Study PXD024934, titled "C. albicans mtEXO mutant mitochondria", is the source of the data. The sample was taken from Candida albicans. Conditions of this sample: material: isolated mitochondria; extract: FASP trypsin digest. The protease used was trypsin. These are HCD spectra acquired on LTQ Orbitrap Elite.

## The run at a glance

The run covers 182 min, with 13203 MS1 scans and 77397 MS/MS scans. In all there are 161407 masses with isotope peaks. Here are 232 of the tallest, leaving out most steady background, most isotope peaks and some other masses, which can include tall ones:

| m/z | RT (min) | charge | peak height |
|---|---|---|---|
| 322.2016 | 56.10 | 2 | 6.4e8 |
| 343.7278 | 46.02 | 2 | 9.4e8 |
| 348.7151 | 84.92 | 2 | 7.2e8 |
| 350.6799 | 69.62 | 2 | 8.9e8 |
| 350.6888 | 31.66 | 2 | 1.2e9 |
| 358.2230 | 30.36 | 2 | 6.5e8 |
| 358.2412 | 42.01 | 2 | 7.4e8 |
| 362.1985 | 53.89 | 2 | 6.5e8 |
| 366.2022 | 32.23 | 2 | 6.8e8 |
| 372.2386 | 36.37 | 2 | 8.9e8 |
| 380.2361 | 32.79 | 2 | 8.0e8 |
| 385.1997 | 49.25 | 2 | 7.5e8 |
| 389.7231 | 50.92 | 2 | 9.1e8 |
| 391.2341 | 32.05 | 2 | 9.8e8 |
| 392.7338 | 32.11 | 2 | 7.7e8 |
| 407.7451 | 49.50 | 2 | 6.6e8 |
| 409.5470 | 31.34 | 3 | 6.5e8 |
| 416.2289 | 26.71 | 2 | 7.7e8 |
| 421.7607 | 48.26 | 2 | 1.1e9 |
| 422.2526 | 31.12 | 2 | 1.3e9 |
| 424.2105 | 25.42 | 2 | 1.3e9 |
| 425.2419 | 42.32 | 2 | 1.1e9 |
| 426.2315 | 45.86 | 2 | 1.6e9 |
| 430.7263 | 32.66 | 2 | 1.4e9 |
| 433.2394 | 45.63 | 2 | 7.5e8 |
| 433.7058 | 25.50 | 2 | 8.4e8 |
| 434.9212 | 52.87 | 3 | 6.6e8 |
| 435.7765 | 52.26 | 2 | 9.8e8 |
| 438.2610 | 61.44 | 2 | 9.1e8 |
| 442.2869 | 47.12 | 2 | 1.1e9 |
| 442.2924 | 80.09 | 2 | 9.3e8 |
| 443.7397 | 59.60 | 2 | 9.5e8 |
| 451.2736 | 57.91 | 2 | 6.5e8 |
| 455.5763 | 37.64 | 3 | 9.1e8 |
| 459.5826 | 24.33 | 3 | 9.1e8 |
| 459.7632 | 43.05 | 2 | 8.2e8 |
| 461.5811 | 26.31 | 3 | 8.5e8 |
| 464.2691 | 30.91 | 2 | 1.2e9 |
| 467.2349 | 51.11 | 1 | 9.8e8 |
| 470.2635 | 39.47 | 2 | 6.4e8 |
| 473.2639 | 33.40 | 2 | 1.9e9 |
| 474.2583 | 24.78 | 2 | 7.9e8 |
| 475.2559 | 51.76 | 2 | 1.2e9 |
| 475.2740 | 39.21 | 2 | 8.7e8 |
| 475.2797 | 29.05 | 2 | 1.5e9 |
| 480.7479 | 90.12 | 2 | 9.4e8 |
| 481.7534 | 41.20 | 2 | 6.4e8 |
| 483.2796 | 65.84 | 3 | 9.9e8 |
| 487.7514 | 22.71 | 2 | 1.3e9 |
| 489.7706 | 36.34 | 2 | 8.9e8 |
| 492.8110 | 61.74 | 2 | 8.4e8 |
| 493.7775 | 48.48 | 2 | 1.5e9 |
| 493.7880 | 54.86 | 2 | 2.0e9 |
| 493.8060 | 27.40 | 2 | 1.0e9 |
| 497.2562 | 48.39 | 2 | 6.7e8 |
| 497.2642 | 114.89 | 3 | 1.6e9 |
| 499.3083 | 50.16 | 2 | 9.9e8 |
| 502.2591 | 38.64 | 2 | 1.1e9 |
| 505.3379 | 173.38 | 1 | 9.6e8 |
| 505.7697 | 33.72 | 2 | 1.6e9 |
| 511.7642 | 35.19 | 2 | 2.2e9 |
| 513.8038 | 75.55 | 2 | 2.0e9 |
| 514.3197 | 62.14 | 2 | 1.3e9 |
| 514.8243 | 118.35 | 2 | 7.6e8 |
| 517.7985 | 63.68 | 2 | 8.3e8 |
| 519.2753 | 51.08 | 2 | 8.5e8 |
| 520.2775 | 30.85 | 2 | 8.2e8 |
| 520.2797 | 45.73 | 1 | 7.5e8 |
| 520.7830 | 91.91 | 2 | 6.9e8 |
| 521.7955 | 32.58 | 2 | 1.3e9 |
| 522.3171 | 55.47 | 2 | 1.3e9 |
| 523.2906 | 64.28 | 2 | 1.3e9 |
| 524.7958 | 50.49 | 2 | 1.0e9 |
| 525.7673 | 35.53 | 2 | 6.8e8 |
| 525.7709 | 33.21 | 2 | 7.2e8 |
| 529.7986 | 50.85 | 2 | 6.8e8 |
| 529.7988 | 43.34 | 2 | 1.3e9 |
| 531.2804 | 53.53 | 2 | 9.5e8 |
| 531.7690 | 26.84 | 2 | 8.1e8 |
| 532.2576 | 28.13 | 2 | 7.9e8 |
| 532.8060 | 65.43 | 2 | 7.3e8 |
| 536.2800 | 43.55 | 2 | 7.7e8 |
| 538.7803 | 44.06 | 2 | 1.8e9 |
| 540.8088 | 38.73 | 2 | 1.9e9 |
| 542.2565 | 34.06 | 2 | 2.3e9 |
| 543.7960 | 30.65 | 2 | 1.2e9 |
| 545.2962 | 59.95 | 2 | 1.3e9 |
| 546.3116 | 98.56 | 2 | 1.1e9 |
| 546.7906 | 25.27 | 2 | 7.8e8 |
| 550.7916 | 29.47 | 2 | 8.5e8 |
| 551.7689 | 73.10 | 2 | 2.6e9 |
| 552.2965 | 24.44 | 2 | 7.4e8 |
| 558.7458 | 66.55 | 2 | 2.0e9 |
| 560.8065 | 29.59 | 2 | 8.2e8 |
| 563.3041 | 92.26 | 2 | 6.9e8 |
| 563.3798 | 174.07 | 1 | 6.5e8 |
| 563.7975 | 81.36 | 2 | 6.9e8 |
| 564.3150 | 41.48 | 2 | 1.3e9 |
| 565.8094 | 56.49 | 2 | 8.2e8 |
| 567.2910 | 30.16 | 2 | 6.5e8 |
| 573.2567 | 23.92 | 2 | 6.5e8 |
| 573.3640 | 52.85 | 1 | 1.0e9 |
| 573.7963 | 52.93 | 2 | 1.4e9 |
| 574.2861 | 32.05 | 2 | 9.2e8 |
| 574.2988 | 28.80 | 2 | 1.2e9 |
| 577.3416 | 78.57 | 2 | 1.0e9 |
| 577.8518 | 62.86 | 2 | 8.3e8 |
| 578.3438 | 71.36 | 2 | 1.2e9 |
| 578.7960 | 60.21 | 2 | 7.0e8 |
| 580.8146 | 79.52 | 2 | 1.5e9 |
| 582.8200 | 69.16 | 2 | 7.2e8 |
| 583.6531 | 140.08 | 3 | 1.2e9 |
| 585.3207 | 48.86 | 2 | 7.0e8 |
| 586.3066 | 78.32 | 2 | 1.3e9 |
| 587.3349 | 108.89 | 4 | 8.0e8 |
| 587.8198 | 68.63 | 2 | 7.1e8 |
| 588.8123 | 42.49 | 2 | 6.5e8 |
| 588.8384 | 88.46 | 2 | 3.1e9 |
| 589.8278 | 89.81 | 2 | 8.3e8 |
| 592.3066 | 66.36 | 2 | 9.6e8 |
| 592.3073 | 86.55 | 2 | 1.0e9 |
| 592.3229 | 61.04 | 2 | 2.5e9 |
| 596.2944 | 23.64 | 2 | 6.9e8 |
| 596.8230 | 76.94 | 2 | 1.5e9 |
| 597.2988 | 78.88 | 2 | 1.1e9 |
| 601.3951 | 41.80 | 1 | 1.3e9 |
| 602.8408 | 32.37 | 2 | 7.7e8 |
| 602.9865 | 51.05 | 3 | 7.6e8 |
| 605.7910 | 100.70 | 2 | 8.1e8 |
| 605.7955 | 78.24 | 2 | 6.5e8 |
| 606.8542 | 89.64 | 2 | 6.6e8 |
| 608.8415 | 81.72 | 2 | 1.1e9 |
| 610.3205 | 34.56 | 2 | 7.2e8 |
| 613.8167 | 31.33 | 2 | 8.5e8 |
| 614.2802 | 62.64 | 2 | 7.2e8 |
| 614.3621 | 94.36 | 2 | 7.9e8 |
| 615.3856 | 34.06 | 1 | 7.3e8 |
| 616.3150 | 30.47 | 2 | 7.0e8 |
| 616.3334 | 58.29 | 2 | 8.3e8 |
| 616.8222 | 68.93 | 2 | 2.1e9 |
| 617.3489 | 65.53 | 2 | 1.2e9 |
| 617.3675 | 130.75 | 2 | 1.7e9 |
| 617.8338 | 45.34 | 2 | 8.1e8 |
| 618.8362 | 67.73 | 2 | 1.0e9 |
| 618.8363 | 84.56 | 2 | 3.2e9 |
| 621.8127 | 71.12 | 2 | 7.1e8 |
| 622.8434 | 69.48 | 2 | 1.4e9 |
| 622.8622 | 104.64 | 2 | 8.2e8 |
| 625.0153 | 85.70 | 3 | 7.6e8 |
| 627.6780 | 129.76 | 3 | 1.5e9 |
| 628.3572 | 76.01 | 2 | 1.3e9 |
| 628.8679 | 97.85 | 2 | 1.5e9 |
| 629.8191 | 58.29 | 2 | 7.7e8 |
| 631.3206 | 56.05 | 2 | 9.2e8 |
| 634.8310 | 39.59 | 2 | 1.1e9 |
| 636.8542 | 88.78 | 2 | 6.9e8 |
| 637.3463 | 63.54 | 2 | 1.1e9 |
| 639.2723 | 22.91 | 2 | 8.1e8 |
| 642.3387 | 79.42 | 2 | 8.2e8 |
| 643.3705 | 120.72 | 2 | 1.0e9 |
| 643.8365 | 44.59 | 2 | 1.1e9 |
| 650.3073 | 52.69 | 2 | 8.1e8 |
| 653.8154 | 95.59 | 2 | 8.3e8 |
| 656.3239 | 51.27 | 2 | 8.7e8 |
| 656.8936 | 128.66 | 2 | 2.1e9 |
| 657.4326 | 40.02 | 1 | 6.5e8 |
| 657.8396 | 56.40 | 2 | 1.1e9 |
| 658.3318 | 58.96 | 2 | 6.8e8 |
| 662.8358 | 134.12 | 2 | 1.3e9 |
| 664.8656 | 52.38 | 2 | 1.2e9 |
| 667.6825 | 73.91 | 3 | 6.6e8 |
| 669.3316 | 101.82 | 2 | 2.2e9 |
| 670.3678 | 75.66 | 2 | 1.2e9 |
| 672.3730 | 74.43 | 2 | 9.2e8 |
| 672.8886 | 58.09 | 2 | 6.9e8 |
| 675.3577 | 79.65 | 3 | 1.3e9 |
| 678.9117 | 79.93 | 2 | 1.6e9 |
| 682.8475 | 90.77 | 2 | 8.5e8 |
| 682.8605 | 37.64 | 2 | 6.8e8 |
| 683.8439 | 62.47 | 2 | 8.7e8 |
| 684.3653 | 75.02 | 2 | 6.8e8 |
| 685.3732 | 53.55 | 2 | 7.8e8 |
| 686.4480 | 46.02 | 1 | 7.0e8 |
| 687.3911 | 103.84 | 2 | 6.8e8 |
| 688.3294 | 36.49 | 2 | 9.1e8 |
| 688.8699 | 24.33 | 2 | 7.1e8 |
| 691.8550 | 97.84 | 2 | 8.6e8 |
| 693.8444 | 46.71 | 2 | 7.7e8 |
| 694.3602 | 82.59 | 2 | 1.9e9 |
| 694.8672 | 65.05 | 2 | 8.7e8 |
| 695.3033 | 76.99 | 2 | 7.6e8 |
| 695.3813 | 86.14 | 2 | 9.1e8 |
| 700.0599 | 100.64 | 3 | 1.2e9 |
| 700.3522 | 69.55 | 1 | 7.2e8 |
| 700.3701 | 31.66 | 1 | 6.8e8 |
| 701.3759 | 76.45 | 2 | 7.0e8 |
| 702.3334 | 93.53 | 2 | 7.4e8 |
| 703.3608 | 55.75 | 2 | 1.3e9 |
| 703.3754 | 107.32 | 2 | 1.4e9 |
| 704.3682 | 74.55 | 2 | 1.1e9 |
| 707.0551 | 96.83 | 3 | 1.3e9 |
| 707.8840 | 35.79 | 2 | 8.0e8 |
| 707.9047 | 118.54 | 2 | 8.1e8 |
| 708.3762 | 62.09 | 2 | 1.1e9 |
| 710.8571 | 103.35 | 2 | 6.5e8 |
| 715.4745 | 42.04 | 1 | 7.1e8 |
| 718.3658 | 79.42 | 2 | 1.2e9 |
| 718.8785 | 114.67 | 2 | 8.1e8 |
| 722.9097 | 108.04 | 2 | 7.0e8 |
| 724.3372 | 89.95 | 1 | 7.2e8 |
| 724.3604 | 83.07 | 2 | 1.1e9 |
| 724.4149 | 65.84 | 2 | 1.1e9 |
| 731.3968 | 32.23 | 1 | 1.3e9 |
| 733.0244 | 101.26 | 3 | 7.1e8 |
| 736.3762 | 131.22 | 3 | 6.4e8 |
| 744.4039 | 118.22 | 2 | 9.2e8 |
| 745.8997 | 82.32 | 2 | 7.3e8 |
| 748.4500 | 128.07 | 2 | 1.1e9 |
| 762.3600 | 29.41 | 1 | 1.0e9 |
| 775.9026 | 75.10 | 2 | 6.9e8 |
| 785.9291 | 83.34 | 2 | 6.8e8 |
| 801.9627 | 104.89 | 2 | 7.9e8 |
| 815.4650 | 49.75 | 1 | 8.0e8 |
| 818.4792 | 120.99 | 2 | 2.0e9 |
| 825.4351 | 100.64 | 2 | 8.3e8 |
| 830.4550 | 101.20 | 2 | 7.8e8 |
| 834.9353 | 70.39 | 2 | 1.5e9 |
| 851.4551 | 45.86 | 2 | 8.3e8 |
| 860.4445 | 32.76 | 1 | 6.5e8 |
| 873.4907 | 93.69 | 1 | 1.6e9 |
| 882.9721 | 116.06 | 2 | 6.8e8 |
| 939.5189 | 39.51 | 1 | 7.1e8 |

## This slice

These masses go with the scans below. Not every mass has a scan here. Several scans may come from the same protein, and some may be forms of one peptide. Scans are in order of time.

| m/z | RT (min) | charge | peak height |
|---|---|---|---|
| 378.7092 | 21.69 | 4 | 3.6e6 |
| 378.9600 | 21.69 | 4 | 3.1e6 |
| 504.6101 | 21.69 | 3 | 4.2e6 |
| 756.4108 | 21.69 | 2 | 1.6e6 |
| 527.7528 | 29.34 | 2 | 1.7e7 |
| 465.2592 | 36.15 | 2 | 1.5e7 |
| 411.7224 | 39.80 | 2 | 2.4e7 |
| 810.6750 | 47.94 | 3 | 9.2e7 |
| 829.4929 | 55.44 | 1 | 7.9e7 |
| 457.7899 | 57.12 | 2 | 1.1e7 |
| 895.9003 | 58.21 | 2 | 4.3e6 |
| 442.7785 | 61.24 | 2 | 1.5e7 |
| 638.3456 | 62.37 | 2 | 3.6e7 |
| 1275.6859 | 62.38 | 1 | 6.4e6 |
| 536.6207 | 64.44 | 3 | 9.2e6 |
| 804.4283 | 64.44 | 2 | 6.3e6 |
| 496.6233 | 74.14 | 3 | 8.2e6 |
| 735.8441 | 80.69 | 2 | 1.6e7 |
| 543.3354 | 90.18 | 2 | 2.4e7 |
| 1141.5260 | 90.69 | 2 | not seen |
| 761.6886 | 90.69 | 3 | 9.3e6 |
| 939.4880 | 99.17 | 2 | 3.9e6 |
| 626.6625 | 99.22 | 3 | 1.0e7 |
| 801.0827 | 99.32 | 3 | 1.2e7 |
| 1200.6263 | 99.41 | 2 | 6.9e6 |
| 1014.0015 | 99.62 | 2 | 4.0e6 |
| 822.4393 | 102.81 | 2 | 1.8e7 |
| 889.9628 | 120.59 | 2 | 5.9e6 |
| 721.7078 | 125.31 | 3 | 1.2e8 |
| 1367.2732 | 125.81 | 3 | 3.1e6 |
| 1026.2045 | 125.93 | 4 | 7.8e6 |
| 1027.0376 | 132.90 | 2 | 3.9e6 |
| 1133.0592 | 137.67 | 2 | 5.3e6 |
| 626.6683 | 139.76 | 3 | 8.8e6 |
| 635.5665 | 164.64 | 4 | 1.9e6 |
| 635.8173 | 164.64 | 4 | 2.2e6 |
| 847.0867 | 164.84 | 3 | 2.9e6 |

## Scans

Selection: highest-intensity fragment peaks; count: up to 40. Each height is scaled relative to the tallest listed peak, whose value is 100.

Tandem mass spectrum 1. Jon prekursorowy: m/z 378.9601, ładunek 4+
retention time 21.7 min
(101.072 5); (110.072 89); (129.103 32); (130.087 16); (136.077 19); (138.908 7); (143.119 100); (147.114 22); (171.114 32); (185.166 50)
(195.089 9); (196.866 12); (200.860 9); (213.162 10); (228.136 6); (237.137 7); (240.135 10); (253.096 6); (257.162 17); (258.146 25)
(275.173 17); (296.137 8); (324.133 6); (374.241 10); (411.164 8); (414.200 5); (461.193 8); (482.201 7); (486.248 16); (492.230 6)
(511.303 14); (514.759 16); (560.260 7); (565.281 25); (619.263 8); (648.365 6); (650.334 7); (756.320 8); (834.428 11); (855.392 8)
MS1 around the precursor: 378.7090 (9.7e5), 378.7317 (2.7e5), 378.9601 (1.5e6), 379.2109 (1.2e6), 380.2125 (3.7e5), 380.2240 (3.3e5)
Possible identities: {"IVAVTGHDAHHVQK as its M+1 isotope": "very high"}
Matched peaks: 101.07 [imm(Q)] | 110.07 [imm(H)] | 129.10 [y1-H2O] | 130.09 [y1-NH3] | 143.12 [int. VA-CO] | 147.11 [y1] | 171.11 [int. VA] | 185.17 [a2] | 195.09 [int. GH] | 213.16 [b2] | 228.14 [int. VQ] | 237.14 [int. HV] | 253.10 [int. HD] | 257.16 [y2-H2O] | 258.15 [y2-NH3] | 275.17 [y2] | 296.14 [int. TGH] | 324.13 [int. HDA] | 374.24 [y3] | 411.16 [int. TGHD] | 461.19 [int. HDAH] | 486.25 [y8++] | 511.30 [y4] | 514.76 [y9++] | 565.28 [y10++] | 648.37 [y5] | 650.33 [y12++] | 834.43 [y7]

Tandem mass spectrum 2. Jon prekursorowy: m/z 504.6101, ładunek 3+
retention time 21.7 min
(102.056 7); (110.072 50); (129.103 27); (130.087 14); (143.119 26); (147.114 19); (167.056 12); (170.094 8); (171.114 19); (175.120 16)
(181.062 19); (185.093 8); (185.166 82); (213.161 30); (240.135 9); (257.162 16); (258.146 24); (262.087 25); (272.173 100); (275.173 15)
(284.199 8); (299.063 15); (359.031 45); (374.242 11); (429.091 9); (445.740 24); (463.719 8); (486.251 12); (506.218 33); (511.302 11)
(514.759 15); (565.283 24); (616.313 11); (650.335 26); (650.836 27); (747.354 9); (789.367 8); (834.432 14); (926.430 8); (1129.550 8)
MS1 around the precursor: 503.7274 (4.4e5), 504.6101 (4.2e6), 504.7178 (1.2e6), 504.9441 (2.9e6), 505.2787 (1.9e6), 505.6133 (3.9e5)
Possible identities: {"IVAVTGHDAHHVQK": "very high"}
Matched peaks: 110.07 [imm(H)] | 129.10 [y1-H2O] | 130.09 [y1-NH3] | 143.12 [int. VA-CO] | 147.11 [y1] | 171.11 [int. VA] | 185.17 [a2] | 213.16 [b2] | 257.16 [y2-H2O] | 258.15 [y2-NH3] | 275.17 [y2] | 284.20 [b3] | 374.24 [y3] | 486.25 [y8++] | 511.30 [y4] | 514.76 [y9++] | 565.28 [y10++] | 650.34 [y12++] | 650.84 [y12++ iso1] | 834.43 [y7] | 1129.55 [y10]

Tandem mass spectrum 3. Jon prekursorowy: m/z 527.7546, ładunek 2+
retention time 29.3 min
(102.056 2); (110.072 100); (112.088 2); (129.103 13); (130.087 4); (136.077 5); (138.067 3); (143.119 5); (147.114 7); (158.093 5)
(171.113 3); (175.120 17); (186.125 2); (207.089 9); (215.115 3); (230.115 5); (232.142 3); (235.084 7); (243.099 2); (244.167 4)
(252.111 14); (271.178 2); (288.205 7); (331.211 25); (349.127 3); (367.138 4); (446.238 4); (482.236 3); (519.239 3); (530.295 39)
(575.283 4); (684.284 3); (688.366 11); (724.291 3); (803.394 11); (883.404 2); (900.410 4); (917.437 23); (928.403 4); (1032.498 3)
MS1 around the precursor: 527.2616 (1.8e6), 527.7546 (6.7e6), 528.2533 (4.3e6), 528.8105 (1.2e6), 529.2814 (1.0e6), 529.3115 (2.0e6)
Possible identities: {"HNDLEDVGR": "very high"}
Matched peaks: 102.06 [imm(E)] | 110.07 [imm(H)] | 112.09 [imm(R-NH3)] | 158.09 [y1-NH3] | 175.12 [y1] | 215.12 [y2-NH3] | 232.14 [y2] | 235.08 [b2-NH3] | 252.11 [b2] | 331.21 [y3] | 349.13 [b3-H2O] | 367.14 [b3] | 446.24 [y4] | 519.24 [p-NH3++] | 575.28 [y5] | 688.37 [y6] | 724.29 [b6] | 803.39 [y7] | 900.41 [y8-NH3] | 917.44 [y8]

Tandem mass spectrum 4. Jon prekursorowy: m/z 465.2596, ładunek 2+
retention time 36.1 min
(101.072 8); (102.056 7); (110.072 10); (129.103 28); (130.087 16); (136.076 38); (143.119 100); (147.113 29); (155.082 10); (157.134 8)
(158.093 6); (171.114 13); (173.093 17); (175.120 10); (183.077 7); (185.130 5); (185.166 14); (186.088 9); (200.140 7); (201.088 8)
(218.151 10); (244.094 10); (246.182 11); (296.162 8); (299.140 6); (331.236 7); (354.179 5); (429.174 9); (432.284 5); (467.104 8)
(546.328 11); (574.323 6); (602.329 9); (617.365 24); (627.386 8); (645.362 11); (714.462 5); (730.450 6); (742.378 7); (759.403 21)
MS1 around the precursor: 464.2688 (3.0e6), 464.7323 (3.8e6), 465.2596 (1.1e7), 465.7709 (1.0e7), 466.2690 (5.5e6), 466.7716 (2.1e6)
Possible identities: {"GINANELAK": "very high"}
Matched peaks: 102.06 [imm(E)] | 129.10 [y1-H2O] | 130.09 [y1-NH3] | 143.12 [a2] | 147.11 [y1] | 157.13 [int. LA-CO] | 158.09 [int. NA-CO] | 171.11 [b2] | 185.13 [int. LA] | 186.09 [int. NA] | 200.14 [y2-H2O] | 218.15 [y2] | 244.09 [int. NE] | 331.24 [y3] | 429.17 [int. NANE] | 574.32 [y5] | 645.36 [y6] | 742.38 [y7-NH3] | 759.40 [y7]

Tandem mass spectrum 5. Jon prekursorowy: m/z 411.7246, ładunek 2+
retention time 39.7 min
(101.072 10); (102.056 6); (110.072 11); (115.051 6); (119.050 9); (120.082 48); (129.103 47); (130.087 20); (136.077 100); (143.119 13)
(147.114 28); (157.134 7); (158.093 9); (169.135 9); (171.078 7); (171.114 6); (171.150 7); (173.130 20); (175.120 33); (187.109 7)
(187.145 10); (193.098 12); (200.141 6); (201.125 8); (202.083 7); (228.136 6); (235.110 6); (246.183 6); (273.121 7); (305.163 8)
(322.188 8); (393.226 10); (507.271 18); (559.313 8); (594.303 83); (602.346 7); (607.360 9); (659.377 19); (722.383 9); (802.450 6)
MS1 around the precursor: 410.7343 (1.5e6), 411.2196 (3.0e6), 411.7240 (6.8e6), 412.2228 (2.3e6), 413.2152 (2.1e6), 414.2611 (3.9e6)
Possible identities: {"YGLENVK": "very high"}
Matched peaks: 102.06 [imm(E)] | 129.10 [y1-H2O] | 130.09 [y1-NH3] | 136.08 [imm(Y)] | 147.11 [y1] | 193.10 [a2] | 246.18 [y2] | 602.35 [y5] | 659.38 [y6]

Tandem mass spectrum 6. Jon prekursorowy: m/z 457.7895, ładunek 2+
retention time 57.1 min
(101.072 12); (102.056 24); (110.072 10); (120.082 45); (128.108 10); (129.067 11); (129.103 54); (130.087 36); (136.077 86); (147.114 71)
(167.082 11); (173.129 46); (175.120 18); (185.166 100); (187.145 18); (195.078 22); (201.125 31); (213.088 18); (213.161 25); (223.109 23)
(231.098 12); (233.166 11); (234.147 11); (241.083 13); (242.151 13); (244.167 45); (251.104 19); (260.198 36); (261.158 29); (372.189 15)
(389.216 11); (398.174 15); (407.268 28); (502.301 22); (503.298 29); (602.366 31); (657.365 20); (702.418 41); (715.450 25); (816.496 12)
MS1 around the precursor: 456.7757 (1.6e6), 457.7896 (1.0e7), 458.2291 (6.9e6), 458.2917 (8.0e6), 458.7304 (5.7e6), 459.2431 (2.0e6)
Possible identities: {"LVSILQNK": "very high"}
Matched peaks: 101.07 [imm(Q)] | 129.10 [y1-H2O] | 130.09 [y1-NH3] | 147.11 [y1] | 185.17 [a2] | 213.16 [b2] | 261.16 [y2] | 372.19 [y3-NH3] | 389.22 [y3] | 502.30 [y4] | 702.42 [y6]

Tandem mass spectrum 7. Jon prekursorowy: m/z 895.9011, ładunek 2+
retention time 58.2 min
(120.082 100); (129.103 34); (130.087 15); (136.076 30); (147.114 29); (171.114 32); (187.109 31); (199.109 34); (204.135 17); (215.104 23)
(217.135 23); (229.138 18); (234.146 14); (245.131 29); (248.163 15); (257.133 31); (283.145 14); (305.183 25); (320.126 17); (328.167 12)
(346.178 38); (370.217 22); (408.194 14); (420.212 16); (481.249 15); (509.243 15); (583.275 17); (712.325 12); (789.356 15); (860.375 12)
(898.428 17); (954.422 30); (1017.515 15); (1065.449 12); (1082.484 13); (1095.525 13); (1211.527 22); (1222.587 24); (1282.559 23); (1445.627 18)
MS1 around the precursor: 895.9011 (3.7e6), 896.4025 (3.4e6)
Possible identities: {"TPFYAEQGGQEYDTGK": "very high"}
Matched peaks: 120.08 [imm(F)] | 129.10 [y1-H2O] | 130.09 [y1-NH3] | 136.08 [imm(Y)] | 147.11 [y1] | 171.11 [a2] | 187.11 [y2-NH3] | 199.11 [b2] | 204.14 [y2] | 217.14 [int. PF-CO] | 245.13 [int. PF] | 305.18 [y3] | 328.17 [b3-H2O] | 346.18 [b3] | 408.19 [int. PFY] | 420.21 [y4] | 481.25 [a4] | 509.24 [b4] | 583.28 [y5] | 712.33 [y6] | 954.42 [y9] | 1065.45 [y10-NH3] | 1082.48 [y10] | 1211.53 [y11] | 1282.56 [y12] | 1445.63 [y13]

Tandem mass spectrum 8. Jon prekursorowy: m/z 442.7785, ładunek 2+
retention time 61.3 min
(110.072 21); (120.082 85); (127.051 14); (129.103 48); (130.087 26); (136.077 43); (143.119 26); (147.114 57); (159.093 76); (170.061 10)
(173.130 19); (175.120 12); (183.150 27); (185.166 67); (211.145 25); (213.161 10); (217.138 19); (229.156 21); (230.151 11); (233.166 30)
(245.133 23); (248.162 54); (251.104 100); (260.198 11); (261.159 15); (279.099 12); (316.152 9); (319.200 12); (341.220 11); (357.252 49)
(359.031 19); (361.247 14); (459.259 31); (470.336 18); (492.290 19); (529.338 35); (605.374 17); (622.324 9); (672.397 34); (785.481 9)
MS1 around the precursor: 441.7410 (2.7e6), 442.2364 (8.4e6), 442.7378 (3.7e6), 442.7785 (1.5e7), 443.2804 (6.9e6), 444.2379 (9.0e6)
Possible identities: {"VISDLPIK": "very high"}
Matched peaks: 129.10 [y1-H2O] | 130.09 [y1-NH3] | 147.11 [y1] | 185.17 [a2] | 213.16 [b2] | 260.20 [y2] | 316.15 [int. ISD] | 357.25 [y3] | 470.34 [y4] | 672.40 [y6] | 785.48 [y7]

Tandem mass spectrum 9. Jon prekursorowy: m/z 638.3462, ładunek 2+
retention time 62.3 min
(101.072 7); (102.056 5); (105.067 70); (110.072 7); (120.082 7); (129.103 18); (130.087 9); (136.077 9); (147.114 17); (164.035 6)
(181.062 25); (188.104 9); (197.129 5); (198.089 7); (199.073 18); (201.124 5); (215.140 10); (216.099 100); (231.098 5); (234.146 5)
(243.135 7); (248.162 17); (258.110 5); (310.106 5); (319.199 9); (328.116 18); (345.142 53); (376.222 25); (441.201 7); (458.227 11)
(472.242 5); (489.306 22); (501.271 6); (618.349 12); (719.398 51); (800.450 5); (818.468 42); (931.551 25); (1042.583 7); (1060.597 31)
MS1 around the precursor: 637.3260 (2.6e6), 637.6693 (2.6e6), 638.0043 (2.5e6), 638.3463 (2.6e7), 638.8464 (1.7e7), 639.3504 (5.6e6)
Possible identities: {"SQELVTELGATK": "very high"}
Matched peaks: 101.07 [imm(Q)] | 102.06 [imm(E)] | 129.10 [y1-H2O] | 130.09 [y1-NH3] | 147.11 [y1] | 188.10 [a2] | 198.09 [b2-H2O] | 199.07 [b2-NH3] | 201.12 [int. VT] | 215.14 [int. EL-CO] | 216.10 [b2] | 231.10 [int. TE] | 243.14 [int. EL] | 248.16 [y2] | 258.11 [int. QE] | 319.20 [y3] | 328.12 [b3-NH3] | 345.14 [b3] | 376.22 [y4] | 441.20 [b4-NH3] | 458.23 [b4] | 489.31 [y5] | 618.35 [y6] | 719.40 [y7] | 800.45 [y8-H2O] | 818.47 [y8] | 931.55 [y9] | 1042.58 [y10-H2O] | 1060.60 [y10]

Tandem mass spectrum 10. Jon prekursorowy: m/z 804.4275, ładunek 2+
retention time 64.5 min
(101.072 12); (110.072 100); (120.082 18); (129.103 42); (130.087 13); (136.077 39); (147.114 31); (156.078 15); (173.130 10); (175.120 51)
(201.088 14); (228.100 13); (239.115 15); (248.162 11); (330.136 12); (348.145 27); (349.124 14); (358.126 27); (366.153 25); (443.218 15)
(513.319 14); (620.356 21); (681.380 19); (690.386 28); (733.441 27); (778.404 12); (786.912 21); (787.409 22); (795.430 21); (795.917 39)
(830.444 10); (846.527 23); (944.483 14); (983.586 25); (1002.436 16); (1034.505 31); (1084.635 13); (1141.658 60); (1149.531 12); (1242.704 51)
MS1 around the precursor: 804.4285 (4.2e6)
Possible identities: {"NNHTGTHILNFALR": "very high"}
Matched peaks: 110.07 [imm(H)] | 120.08 [imm(F)] | 175.12 [y1] | 239.12 [int. HT] | 348.15 [b3-H2O] | 366.15 [b3] | 620.36 [y5] | 681.38 [y12-H2O++] | 690.39 [y12++] | 733.44 [y6] | 795.43 [p-H2O++] | 795.92 [p-NH3++] | 846.53 [y7] | 983.59 [y8] | 1084.64 [y9] | 1141.66 [y10] | 1242.70 [y11]

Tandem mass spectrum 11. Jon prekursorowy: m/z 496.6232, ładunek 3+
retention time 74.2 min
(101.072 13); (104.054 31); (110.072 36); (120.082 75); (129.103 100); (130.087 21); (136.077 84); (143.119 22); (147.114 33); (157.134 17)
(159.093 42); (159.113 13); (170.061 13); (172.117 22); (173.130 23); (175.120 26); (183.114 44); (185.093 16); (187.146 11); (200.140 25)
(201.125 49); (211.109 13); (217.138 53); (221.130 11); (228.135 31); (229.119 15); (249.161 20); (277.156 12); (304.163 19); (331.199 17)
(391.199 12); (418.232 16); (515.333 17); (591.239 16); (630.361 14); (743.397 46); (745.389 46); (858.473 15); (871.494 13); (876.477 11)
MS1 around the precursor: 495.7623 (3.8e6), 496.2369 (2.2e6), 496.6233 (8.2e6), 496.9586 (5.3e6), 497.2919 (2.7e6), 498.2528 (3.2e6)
Possible identities: {"INLYIKPIDSPSK": "very high"}
Matched peaks: 129.10 [y1-H2O] | 130.09 [y1-NH3] | 136.08 [imm(Y)] | 147.11 [y1] | 200.14 [a2] | 211.11 [b2-NH3] | 228.14 [b2] | 331.20 [y3] | 391.20 [int. NLY] | 418.23 [y4] | 743.40 [y7] | 871.49 [y8]
Likely also present: MLDDIINR, charge 2, m/z 495.26; its peaks: 175.12 [y1] | 515.33 [y4] | 630.36 [y5] | 745.39 [y6] | 858.47 [y7]

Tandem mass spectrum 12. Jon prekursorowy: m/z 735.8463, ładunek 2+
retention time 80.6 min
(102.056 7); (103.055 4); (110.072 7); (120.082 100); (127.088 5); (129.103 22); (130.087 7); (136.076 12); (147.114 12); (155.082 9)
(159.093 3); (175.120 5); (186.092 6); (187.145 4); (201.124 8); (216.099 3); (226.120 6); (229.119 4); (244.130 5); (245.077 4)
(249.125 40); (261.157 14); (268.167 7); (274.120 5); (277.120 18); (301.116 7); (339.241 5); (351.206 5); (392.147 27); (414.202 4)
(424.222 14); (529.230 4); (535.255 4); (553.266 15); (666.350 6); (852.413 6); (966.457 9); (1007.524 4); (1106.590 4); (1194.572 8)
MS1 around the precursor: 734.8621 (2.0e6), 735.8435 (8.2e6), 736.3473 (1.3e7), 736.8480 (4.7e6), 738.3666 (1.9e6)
Possible identities: {"FEDLNDAIEYNK": "very high"}
Matched peaks: 102.06 [imm(E)] | 120.08 [imm(F)] | 129.10 [y1-H2O] | 130.09 [y1-NH3] | 136.08 [imm(Y)] | 147.11 [y1] | 201.12 [int. DL-CO] | 229.12 [int. DL] | 244.13 [y2-NH3] | 245.08 [int. ED] | 249.13 [a2] | 261.16 [y2] | 277.12 [b2] | 301.12 [int. NDA] | 392.15 [b3] | 414.20 [int. LNDA] | 424.22 [y3] | 535.26 [y4-H2O] | 553.27 [y4] | 666.35 [y5] | 852.41 [y7] | 966.46 [y8] | 1194.57 [y10]

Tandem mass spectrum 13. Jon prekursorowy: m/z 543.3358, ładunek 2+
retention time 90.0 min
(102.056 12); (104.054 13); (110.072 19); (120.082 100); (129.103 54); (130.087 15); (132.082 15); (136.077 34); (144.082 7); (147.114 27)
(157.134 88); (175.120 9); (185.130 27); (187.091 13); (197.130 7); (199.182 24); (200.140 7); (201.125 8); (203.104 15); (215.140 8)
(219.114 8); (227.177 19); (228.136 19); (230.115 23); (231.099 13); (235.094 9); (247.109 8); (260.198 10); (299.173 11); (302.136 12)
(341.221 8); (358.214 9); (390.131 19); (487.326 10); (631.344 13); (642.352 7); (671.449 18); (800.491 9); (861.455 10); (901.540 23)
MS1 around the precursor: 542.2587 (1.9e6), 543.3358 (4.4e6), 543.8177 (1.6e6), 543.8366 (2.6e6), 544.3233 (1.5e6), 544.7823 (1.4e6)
Possible identities: {"AITEAINLIK": "very high"}
Matched peaks: 102.06 [imm(E)] | 129.10 [y1-H2O] | 130.09 [y1-NH3] | 147.11 [y1] | 157.13 [a2] | 185.13 [b2] | 260.20 [y2] | 299.17 [int. AIN] | 302.14 [int. TEA] | 341.22 [int. INL] | 487.33 [y4] | 671.45 [y6] | 800.49 [y7] | 901.54 [y8]

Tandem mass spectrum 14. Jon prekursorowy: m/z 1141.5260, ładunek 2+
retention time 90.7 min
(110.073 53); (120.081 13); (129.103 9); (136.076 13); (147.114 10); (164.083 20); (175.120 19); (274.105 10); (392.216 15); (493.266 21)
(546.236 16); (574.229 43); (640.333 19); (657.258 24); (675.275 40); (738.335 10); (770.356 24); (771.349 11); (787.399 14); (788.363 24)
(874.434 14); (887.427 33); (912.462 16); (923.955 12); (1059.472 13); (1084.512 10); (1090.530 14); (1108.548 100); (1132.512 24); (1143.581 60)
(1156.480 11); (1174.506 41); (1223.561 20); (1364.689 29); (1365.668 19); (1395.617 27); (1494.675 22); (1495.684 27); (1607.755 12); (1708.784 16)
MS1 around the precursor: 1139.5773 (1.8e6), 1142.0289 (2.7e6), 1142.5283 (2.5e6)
Possible identities: {"N[+0.9840]GTYHTIVGDDPHSFFTGTSK": "high"}
Matched peaks: 110.07 [imm(H)] | 120.08 [imm(F)] | 129.10 [y1-H2O] | 136.08 [imm(Y)] | 147.11 [y1] | 274.11 [b3] | 392.22 [y4] | 493.27 [y5] | 546.24 [a5] | 574.23 [b5] | 640.33 [y6] | 657.26 [b6-H2O] | 675.28 [b6] | 770.36 [b7-H2O] | 787.40 [y7] | 788.36 [b7] | 874.43 [y8] | 887.43 [b8] | 1059.47 [b10] | 1090.53 [y10-H2O] | 1108.55 [y10] | 1132.51 [p-H2O++] | 1156.48 [b11-H2O] | 1174.51 [b11] | 1223.56 [y11] | 1395.62 [y13] | 1494.68 [y14] | 1495.68 [y14 iso1] | 1607.76 [y15]

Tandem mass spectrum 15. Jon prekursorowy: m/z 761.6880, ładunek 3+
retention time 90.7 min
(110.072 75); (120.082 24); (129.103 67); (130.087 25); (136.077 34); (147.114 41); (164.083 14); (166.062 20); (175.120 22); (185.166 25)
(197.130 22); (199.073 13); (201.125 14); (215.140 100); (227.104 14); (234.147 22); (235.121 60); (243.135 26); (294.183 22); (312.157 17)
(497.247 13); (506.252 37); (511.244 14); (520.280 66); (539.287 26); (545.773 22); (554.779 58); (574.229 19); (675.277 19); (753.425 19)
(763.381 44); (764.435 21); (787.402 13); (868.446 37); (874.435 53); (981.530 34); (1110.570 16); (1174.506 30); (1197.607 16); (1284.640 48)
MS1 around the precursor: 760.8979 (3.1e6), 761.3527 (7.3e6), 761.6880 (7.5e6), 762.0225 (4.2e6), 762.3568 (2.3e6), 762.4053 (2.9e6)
Possible identities: {"N[+0.9840]GTYHTIVGDDPHSFFTGTSK as its M+1 isotope": "high"}
Matched peaks: 110.07 [imm(H)] | 120.08 [imm(F)] | 129.10 [y1-H2O] | 130.09 [y1-NH3] | 136.08 [imm(Y)] | 147.11 [y1] | 234.15 [y2] | 312.16 [y6-NH3++] | 497.25 [y9-H2O++] | 506.25 [y9++] | 545.77 [y10-H2O++] | 554.78 [y10++] | 574.23 [b5] | 675.28 [b6] | 787.40 [y7] | 874.44 [y8] | 1174.51 [b11]

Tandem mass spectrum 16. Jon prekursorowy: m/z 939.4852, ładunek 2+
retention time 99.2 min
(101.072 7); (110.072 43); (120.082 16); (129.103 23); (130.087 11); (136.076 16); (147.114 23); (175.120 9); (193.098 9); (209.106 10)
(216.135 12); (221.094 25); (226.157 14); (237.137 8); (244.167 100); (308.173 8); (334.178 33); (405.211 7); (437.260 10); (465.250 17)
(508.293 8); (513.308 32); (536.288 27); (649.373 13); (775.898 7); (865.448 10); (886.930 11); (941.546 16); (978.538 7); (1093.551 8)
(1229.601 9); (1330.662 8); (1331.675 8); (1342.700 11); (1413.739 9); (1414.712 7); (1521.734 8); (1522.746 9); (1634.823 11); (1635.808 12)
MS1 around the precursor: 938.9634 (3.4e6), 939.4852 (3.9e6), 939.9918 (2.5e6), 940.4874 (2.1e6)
Possible identities: {"LDVHALSELDQNDAIPK": "very high"}
Matched peaks: 101.07 [imm(Q)] | 110.07 [imm(H)] | 129.10 [y1-H2O] | 130.09 [y1-NH3] | 147.11 [y1] | 209.11 [int. HA] | 226.16 [y2-H2O] | 237.14 [int. VH] | 244.17 [y2] | 308.17 [int. VHA] | 465.25 [b4] | 508.29 [a5] | 536.29 [b5] | 649.37 [b6] | 775.90 [y14++] | 865.45 [b8] | 978.54 [b9] | 1093.55 [b10] | 1229.60 [y11] | 1342.70 [y12] | 1413.74 [y13] | 1521.73 [b14] | 1522.75 [b14 iso1] | 1634.82 [b15]

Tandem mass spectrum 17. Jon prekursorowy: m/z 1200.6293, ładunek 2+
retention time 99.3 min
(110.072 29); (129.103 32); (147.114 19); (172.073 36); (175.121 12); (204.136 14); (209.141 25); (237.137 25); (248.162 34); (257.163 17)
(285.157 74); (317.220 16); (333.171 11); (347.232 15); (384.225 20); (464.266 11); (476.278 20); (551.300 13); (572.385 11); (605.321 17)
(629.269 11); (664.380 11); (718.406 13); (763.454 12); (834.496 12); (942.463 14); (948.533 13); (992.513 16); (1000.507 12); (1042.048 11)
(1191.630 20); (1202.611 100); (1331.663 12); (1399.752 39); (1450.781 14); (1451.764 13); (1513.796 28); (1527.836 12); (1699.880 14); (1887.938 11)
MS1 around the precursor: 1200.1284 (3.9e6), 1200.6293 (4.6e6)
Possible identities: {"GNIVQGMGDKPQGINTAIEEVTK as its M+1 isotope": "very high"}
Matched peaks: 129.10 [y1-H2O] | 147.11 [y1] | 172.07 [b2] | 248.16 [y2] | 257.16 [a3] | 285.16 [b3] | 347.23 [y3] | 384.23 [b4] | 476.28 [y4] | 551.30 [b6-H2O] | 605.32 [y5] | 718.41 [y6] | 1000.51 [b10] | 1191.63 [p-NH3++] | 1399.75 [y13] | 1527.84 [y14] | 1699.88 [y16] | 1887.94 [y18]

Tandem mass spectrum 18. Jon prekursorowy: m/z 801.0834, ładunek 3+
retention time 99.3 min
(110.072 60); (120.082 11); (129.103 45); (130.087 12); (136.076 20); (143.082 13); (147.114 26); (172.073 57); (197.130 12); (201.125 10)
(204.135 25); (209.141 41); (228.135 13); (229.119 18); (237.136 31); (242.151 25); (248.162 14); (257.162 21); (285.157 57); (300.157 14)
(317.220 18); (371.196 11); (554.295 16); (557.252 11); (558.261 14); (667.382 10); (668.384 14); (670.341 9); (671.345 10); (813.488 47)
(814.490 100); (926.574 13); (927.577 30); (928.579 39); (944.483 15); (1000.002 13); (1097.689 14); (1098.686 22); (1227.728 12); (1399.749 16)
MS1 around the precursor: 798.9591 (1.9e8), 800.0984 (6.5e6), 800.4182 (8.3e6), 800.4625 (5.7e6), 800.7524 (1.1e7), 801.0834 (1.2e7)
Possible identities: {"GNIVQGMGDKPQGINTAIEEVTK as its M+2 isotope": "high"}
Matched peaks: 129.10 [y1-H2O] | 130.09 [y1-NH3] | 147.11 [y1] | 172.07 [b2] | 248.16 [y2] | 257.16 [a3] | 285.16 [b3] | 944.48 [y18++] | 1000.00 [y19-NH3++] | 1399.75 [y13]

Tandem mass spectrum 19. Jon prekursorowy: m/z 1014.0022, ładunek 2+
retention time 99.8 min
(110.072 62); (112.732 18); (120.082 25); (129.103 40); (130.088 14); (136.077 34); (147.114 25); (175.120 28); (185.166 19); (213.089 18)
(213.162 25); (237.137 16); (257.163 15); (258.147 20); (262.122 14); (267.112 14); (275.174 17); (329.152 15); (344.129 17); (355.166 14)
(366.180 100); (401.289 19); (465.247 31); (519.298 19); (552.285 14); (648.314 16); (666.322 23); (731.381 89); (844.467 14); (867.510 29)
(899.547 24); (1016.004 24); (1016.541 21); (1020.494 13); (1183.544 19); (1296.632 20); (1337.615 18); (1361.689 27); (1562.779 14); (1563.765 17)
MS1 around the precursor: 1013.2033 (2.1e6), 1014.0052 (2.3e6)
Possible identities: {"VEHVSNPEQYIPDMLQK": "very high"}
Matched peaks: 110.07 [imm(H)] | 129.10 [y1-H2O] | 130.09 [y1-NH3] | 136.08 [imm(Y)] | 147.11 [y1] | 213.09 [int. PD] | 237.14 [int. HV] | 257.16 [y2-H2O] | 258.15 [y2-NH3] | 267.11 [int. EH] | 275.17 [y2] | 344.13 [int. PDM] | 355.17 [int. PEQ] | 366.18 [b3] | 465.25 [b4] | 519.30 [y4] | 552.29 [b5] | 648.31 [b6-H2O] | 666.32 [b6] | 731.38 [y6] | 844.47 [y7] | 1183.54 [b10] | 1296.63 [b11] | 1361.69 [y11] | 1562.78 [y13]

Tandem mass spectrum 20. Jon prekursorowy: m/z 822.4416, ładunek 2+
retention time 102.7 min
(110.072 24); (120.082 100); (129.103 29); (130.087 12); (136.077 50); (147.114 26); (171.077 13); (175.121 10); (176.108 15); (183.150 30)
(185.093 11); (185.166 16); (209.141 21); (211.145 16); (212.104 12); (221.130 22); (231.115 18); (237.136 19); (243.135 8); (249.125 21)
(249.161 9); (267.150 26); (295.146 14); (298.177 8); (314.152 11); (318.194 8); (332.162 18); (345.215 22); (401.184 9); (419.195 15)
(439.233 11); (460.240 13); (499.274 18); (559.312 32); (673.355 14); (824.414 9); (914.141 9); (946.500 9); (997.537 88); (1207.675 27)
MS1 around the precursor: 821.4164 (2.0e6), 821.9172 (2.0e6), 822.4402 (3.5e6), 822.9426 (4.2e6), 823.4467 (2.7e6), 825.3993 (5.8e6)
Possible identities: {"FTTSPIPNLNPDSLK": "high"}
Matched peaks: 120.08 [imm(F)] | 129.10 [y1-H2O] | 130.09 [y1-NH3] | 147.11 [y1] | 183.15 [int. PI-CO] | 185.09 [int. SP] | 211.15 [int. PI] | 212.10 [int. PN] | 221.13 [a2] | 231.12 [b2-H2O] | 249.13 [b2] | 298.18 [int. SPI] | 332.16 [b3-H2O] | 419.20 [b4-H2O] | 439.23 [int. PNLN] | 499.27 [y9++] | 559.31 [y5] | 673.36 [y6] | 997.54 [y9] | 1207.68 [y11]

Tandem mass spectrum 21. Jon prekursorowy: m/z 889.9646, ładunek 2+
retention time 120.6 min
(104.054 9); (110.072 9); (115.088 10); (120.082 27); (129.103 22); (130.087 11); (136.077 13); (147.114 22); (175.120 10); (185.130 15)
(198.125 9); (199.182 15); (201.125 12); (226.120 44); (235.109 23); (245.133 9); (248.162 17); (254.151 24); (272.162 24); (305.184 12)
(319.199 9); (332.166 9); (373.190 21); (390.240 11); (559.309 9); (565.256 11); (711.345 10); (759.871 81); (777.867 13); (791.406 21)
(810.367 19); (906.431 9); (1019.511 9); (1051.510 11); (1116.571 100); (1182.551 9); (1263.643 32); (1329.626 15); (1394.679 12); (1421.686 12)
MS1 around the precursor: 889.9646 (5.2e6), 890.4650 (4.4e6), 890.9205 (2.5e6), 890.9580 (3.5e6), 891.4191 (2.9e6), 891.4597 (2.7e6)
Possible identities: {"LASLMFPLDTSQVNSR": "very high"}
Matched peaks: 104.05 [imm(M)] | 120.08 [imm(F)] | 175.12 [y1] | 185.13 [b2] | 254.15 [b3-H2O] | 272.16 [b3] | 332.17 [int. SLM] | 791.41 [y7] | 906.43 [y8] | 1019.51 [y9] | 1116.57 [y10] | 1263.64 [y11] | 1394.68 [y12]

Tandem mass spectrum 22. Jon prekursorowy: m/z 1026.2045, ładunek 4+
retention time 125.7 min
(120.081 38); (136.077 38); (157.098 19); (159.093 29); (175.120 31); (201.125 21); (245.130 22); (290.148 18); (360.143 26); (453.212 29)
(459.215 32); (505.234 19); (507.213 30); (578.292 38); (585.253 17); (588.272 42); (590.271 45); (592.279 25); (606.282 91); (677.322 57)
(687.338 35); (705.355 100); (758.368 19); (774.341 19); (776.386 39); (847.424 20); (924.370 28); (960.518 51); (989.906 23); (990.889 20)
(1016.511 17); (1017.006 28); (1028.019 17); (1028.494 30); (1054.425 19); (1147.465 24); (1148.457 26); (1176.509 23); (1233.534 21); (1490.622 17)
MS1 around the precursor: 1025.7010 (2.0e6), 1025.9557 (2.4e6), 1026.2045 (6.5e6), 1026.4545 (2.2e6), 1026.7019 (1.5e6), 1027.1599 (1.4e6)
Possible identities: {"VGVPEDHILPGSVEDNFWEMGDQGPC[+57.0215]GPC[+57.0215]SEIHYDR as its M+3 isotope": "moderate", "VGVPEDHILPGSVEDN[+0.9840]FWEMGDQGPC[+57.0215]GPC[+57.0215]SEIHYDR as its M+2 isotope": "very low"}
Either deamidation, or the instrument picked a heavier isotope.
Matched peaks for the first candidate: 120.08 [imm(F)] | 136.08 [imm(Y)] | 157.10 [b2] | 159.09 [imm(W)] | 175.12 [y1] | 290.15 [y2] | 453.21 [y3] | 585.25 [int. PGSVED] | 590.27 [y4] | 592.28 [int. PEDHI] | 847.42 [b8] | 924.37 [y16++] | 960.52 [b9] | 989.91 [y17++] | 1054.43 [y18++] | 1147.47 [y19++] | 1176.51 [y9] | 1233.53 [y10] | 1490.62 [y12]

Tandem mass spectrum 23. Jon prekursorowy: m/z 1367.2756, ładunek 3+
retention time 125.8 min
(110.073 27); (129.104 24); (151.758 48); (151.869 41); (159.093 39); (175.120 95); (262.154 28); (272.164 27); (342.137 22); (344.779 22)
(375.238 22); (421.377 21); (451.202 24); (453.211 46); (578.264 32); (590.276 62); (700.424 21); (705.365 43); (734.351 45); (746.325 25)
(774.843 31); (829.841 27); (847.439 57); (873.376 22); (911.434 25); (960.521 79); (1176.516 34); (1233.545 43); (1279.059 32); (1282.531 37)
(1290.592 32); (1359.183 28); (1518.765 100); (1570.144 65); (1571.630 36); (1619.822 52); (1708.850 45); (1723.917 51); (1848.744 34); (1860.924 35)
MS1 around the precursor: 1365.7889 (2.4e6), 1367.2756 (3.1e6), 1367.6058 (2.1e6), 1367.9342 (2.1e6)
Possible identities: {"VGVPEDHILPGSVEDNFWEMGDQGPC[+57.0215]GPC[+57.0215]SEIHYDR as its M+1 isotope": "low"}
Matched peaks: 110.07 [imm(H)] | 129.10 [a2] | 159.09 [imm(W)] | 175.12 [y1] | 453.21 [y3] | 590.28 [y4] | 705.37 [int. PEDHIL] | 734.35 [b7] | 829.84 [y14-NH3++] | 847.44 [b8] | 960.52 [b9] | 1176.52 [y9] | 1233.55 [y10] | 1570.14 [y27++]

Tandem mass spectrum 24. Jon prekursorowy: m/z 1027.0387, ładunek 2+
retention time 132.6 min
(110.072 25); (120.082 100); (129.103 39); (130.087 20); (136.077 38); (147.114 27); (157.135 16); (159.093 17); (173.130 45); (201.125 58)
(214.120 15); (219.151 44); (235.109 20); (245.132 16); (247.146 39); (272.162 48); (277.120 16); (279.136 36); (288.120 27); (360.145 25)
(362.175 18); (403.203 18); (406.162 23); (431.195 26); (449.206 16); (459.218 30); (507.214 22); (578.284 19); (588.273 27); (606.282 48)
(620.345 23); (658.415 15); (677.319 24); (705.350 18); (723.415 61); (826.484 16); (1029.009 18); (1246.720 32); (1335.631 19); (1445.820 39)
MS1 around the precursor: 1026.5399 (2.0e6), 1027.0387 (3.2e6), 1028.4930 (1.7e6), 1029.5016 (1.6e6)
Possible identities: {"FVDSIEDPSIQYGILLDK as its M+1 isotope": "high"}
Matched peaks: 120.08 [imm(F)] | 129.10 [y1-H2O] | 130.09 [y1-NH3] | 136.08 [imm(Y)] | 147.11 [y1] | 219.15 [a2] | 247.15 [b2] | 362.18 [b3] | 431.20 [b4-H2O] | 449.21 [b4] | 658.42 [y6] | 1246.72 [y11]

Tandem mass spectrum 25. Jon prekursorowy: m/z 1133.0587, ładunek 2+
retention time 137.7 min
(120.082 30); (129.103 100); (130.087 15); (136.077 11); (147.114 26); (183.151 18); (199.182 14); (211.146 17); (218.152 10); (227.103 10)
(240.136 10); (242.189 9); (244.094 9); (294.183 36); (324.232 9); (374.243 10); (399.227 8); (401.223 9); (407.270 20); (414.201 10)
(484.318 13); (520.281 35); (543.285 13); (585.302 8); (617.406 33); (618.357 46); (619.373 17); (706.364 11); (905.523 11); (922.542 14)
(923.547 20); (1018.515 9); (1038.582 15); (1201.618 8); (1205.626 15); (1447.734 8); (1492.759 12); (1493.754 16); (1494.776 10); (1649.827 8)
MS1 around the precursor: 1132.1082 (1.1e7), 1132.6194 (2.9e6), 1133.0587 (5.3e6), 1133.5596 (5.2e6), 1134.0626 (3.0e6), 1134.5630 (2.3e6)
Possible identities: {"VANEFEQEIDNASSLPFGVAK": "high"}
Matched peaks: 120.08 [imm(F)] | 129.10 [y1-H2O] | 130.09 [y1-NH3] | 147.11 [y1] | 218.15 [y2] | 374.24 [y4] | 401.22 [int. PFGV] | 414.20 [b4] | 618.36 [y6] | 905.52 [y9] | 1205.63 [y12] | 1447.73 [y14]

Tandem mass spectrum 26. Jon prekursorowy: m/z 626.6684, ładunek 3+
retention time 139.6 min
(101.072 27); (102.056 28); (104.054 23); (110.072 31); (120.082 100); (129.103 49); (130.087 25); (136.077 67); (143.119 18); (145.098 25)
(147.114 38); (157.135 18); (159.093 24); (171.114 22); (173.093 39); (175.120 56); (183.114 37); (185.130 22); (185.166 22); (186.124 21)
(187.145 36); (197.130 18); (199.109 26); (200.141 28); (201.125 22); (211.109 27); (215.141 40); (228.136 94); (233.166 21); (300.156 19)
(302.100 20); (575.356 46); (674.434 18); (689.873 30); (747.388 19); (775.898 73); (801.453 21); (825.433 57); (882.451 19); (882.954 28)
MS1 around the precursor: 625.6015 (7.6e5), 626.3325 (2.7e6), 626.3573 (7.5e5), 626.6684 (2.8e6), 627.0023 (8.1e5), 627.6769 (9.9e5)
Possible identities: {"LNVGDEIIATYDELRR as its M+1 isotope": "high"}
Matched peaks: 102.06 [imm(E)] | 136.08 [imm(Y)] | 175.12 [y1] | 200.14 [a2] | 211.11 [b2-NH3] | 228.14 [b2] | 302.10 [int. GDE] | 689.87 [y11++] | 747.39 [y12++] | 775.90 [y13++] | 825.43 [y14++] | 882.45 [y15++] | 882.95 [y15++ iso1]

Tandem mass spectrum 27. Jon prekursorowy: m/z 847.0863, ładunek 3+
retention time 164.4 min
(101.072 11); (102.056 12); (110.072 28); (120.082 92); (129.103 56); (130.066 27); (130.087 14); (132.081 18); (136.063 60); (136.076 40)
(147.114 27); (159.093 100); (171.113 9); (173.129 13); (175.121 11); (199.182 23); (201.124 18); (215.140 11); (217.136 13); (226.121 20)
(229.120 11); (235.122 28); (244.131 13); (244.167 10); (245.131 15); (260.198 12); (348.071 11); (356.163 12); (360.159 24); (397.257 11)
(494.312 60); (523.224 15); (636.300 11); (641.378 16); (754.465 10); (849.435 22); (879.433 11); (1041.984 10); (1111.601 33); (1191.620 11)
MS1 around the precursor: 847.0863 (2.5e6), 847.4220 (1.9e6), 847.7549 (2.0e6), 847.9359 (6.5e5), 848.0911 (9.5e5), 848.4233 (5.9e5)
Possible identities: {"DKPFDYIFDTWGGNELFPHLK": "high"}
Matched peaks: 102.06 [imm(E)] | 110.07 [imm(H)] | 120.08 [imm(F)] | 129.10 [y1-H2O] | 130.09 [y1-NH3] | 136.08 [imm(Y)] | 147.11 [y1] | 159.09 [imm(W)] | 217.14 [int. PF-CO] | 226.12 [b2-H2O] | 235.12 [int. PH] | 244.13 [b2] | 245.13 [int. PF] | 260.20 [y2] | 360.16 [int. PFD] | 397.26 [y3] | 494.31 [y4] | 523.22 [int. PFDY] | 641.38 [y5] | 754.47 [y6] | 879.43 [b7] | 1111.60 [y10]

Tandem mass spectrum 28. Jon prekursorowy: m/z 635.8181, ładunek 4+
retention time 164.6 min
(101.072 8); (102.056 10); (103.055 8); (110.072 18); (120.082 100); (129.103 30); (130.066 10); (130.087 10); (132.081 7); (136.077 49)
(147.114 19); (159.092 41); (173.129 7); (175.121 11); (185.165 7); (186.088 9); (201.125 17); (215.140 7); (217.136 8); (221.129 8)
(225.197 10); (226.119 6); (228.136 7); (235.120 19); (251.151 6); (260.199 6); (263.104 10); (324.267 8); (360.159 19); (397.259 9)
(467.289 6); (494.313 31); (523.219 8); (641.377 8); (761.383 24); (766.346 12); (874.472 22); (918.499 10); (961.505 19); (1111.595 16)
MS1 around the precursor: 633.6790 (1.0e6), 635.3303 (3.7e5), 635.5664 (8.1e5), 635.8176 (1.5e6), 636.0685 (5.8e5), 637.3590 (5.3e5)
Possible identities: {"DKPFDYIFDTWGGNELFPHLK as its M+1 isotope": "high"}
Matched peaks: 102.06 [imm(E)] | 110.07 [imm(H)] | 120.08 [imm(F)] | 129.10 [y1-H2O] | 130.09 [y1-NH3] | 136.08 [imm(Y)] | 147.11 [y1] | 159.09 [imm(W)] | 226.12 [b2-H2O] | 235.12 [int. PH] | 251.15 [int. HL] | 260.20 [y2] | 263.10 [int. FD] | 360.16 [int. PFD] | 397.26 [y3] | 494.31 [y4] | 523.22 [int. PFDY] | 641.38 [y5] | 766.35 [b6] | 1111.60 [y10]

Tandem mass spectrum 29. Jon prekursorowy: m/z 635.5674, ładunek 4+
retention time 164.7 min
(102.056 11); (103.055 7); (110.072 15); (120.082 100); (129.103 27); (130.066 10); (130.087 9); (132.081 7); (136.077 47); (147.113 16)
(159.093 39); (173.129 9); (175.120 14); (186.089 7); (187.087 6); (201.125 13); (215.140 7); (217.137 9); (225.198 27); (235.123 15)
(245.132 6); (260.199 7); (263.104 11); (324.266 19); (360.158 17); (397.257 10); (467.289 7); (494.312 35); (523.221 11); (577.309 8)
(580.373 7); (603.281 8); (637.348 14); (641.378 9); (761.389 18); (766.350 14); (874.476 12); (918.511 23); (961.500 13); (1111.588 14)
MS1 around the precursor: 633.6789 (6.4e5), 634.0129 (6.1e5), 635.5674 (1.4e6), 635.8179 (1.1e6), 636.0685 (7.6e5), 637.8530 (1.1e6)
The same neutral mass as scan 27, in a different charge state and at about the same time. The peaks in common include scan 27's y1, y2, y3, y4, y5 and y10.
Possible identities: {"DKPFDYIFDTWGGNELFPHLK": "high"}
Matched peaks: 102.06 [imm(E)] | 110.07 [imm(H)] | 120.08 [imm(F)] | 129.10 [y1-H2O] | 130.09 [y1-NH3] | 136.08 [imm(Y)] | 147.11 [y1] | 159.09 [imm(W)] | 217.14 [int. PF-CO] | 245.13 [int. PF] | 260.20 [y2] | 263.10 [int. FD] | 360.16 [int. PFD] | 397.26 [y3] | 494.31 [y4] | 523.22 [int. PFDY] | 603.28 [b5] | 641.38 [y5] | 766.35 [b6] | 1111.59 [y10]

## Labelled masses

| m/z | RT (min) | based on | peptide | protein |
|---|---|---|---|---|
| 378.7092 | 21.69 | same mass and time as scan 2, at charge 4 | IVAVTGHDAHHVQK | ALA1 |
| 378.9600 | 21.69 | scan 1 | IVAVTGHDAHHVQK as its M+1 isotope | ALA1 |
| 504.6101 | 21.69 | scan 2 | IVAVTGHDAHHVQK | ALA1 |
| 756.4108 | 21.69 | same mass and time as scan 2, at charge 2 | IVAVTGHDAHHVQK | ALA1 |
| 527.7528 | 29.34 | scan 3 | HNDLEDVGR | ALA1 |
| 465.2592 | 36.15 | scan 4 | GINANELAK | ALA1 |
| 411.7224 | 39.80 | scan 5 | YGLENVK | ALA1 |
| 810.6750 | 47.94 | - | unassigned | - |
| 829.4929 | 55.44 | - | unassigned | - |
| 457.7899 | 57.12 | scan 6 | LVSILQNK | ALA1 |
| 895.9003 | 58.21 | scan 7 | TPFYAEQGGQEYDTGK | ALA1 |
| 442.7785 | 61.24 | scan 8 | VISDLPIK | Enoyl reductase (ER) domain-containing protein (Q59T48) |
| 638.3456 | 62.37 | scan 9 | SQELVTELGATK | Enoyl reductase (ER) domain-containing protein (Q59T48) |
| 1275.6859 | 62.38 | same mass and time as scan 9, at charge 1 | SQELVTELGATK | Enoyl reductase (ER) domain-containing protein (Q59T48) |
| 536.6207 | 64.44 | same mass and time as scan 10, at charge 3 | NNHTGTHILNFALR | ALA1 |
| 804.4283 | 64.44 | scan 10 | NNHTGTHILNFALR | ALA1 |
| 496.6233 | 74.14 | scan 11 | INLYIKPIDSPSK | ER membrane protein complex subunit 10 (A0A1D8PU54) |
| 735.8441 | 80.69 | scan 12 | FEDLNDAIEYNK | Enoyl reductase (ER) domain-containing protein (Q59T48) |
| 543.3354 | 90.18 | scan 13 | AITEAINLIK | ALA1 |
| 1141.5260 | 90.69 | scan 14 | N[+0.9840]GTYHTIVGDDPHSFFTGTSK | Enoyl reductase (ER) domain-containing protein (Q59T48) |
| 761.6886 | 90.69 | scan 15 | N[+0.9840]GTYHTIVGDDPHSFFTGTSK as its M+1 isotope | Enoyl reductase (ER) domain-containing protein (Q59T48) |
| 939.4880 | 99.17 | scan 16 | LDVHALSELDQNDAIPK | ALA1 |
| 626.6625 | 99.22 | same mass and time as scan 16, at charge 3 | LDVHALSELDQNDAIPK | ALA1 |
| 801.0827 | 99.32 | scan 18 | GNIVQGMGDKPQGINTAIEEVTK as its M+2 isotope | ALA1 |
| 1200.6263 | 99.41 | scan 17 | GNIVQGMGDKPQGINTAIEEVTK as its M+1 isotope | ALA1 |
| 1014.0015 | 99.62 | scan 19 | VEHVSNPEQYIPDMLQK | NOG2 |
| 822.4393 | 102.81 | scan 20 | FTTSPIPNLNPDSLK | ER membrane protein complex subunit 10 (A0A1D8PU54) |
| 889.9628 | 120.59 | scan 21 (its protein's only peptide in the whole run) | LASLMFPLDTSQVNSR | ribonuclease Z (Q5A7P2) (rests on one peptide) |
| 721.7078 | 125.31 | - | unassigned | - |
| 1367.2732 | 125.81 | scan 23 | VGVPEDHILPGSVEDNFWEMGDQGPC[+57.0215]GPC[+57.0215]SEIHYDR as its M+1 isotope (uncertain) | ALA1, if the peptide is right |
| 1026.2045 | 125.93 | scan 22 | VGVPEDHILPGSVEDNFWEMGDQGPC[+57.0215]GPC[+57.0215]SEIHYDR as its M+3 isotope (uncertain) | ALA1 |
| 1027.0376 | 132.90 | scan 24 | FVDSIEDPSIQYGILLDK as its M+1 isotope | ALA1 |
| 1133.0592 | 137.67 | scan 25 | VANEFEQEIDNASSLPFGVAK | ALA1 |
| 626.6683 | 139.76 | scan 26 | LNVGDEIIATYDELRR as its M+1 isotope | ALA1 |
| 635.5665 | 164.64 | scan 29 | DKPFDYIFDTWGGNELFPHLK | Enoyl reductase (ER) domain-containing protein (Q59T48) |
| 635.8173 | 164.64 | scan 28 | DKPFDYIFDTWGGNELFPHLK as its M+1 isotope | Enoyl reductase (ER) domain-containing protein (Q59T48) |
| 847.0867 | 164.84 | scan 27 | DKPFDYIFDTWGGNELFPHLK | Enoyl reductase (ER) domain-containing protein (Q59T48) |

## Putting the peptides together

- Scans 1, 2, 3, 4, 5, 6, 7, 10, 13, 16, 17, 18, 22, 24, 25 and 26: 14 peptides of Alanine--tRNA ligase (ALA1, Q5A8K2). These scans cover residues 101-109, 178-213, 266-273, 488-504, 511-517, 529-562, 594-609, 614-627, 764-798, 878-887, 919-927 and 941-963 of its 969 residues. Scan 23 may belong here too.
- Scans 8, 9, 12, 14, 15, 27, 28 and 29: 5 peptides of Enoyl reductase (ER) domain-containing protein (CAALFM_C205570CA, Q59T48). These scans cover residues 151-158, 195-206, 224-244, 250-270 and 322-333 of its 349 residues.
- Scans 11 and 20: 2 peptides of ER membrane protein complex subunit 10 (CAALFM_CR10130WA, A0A1D8PU54). These scans cover residues 51-63 and 150-164 of its 244 residues.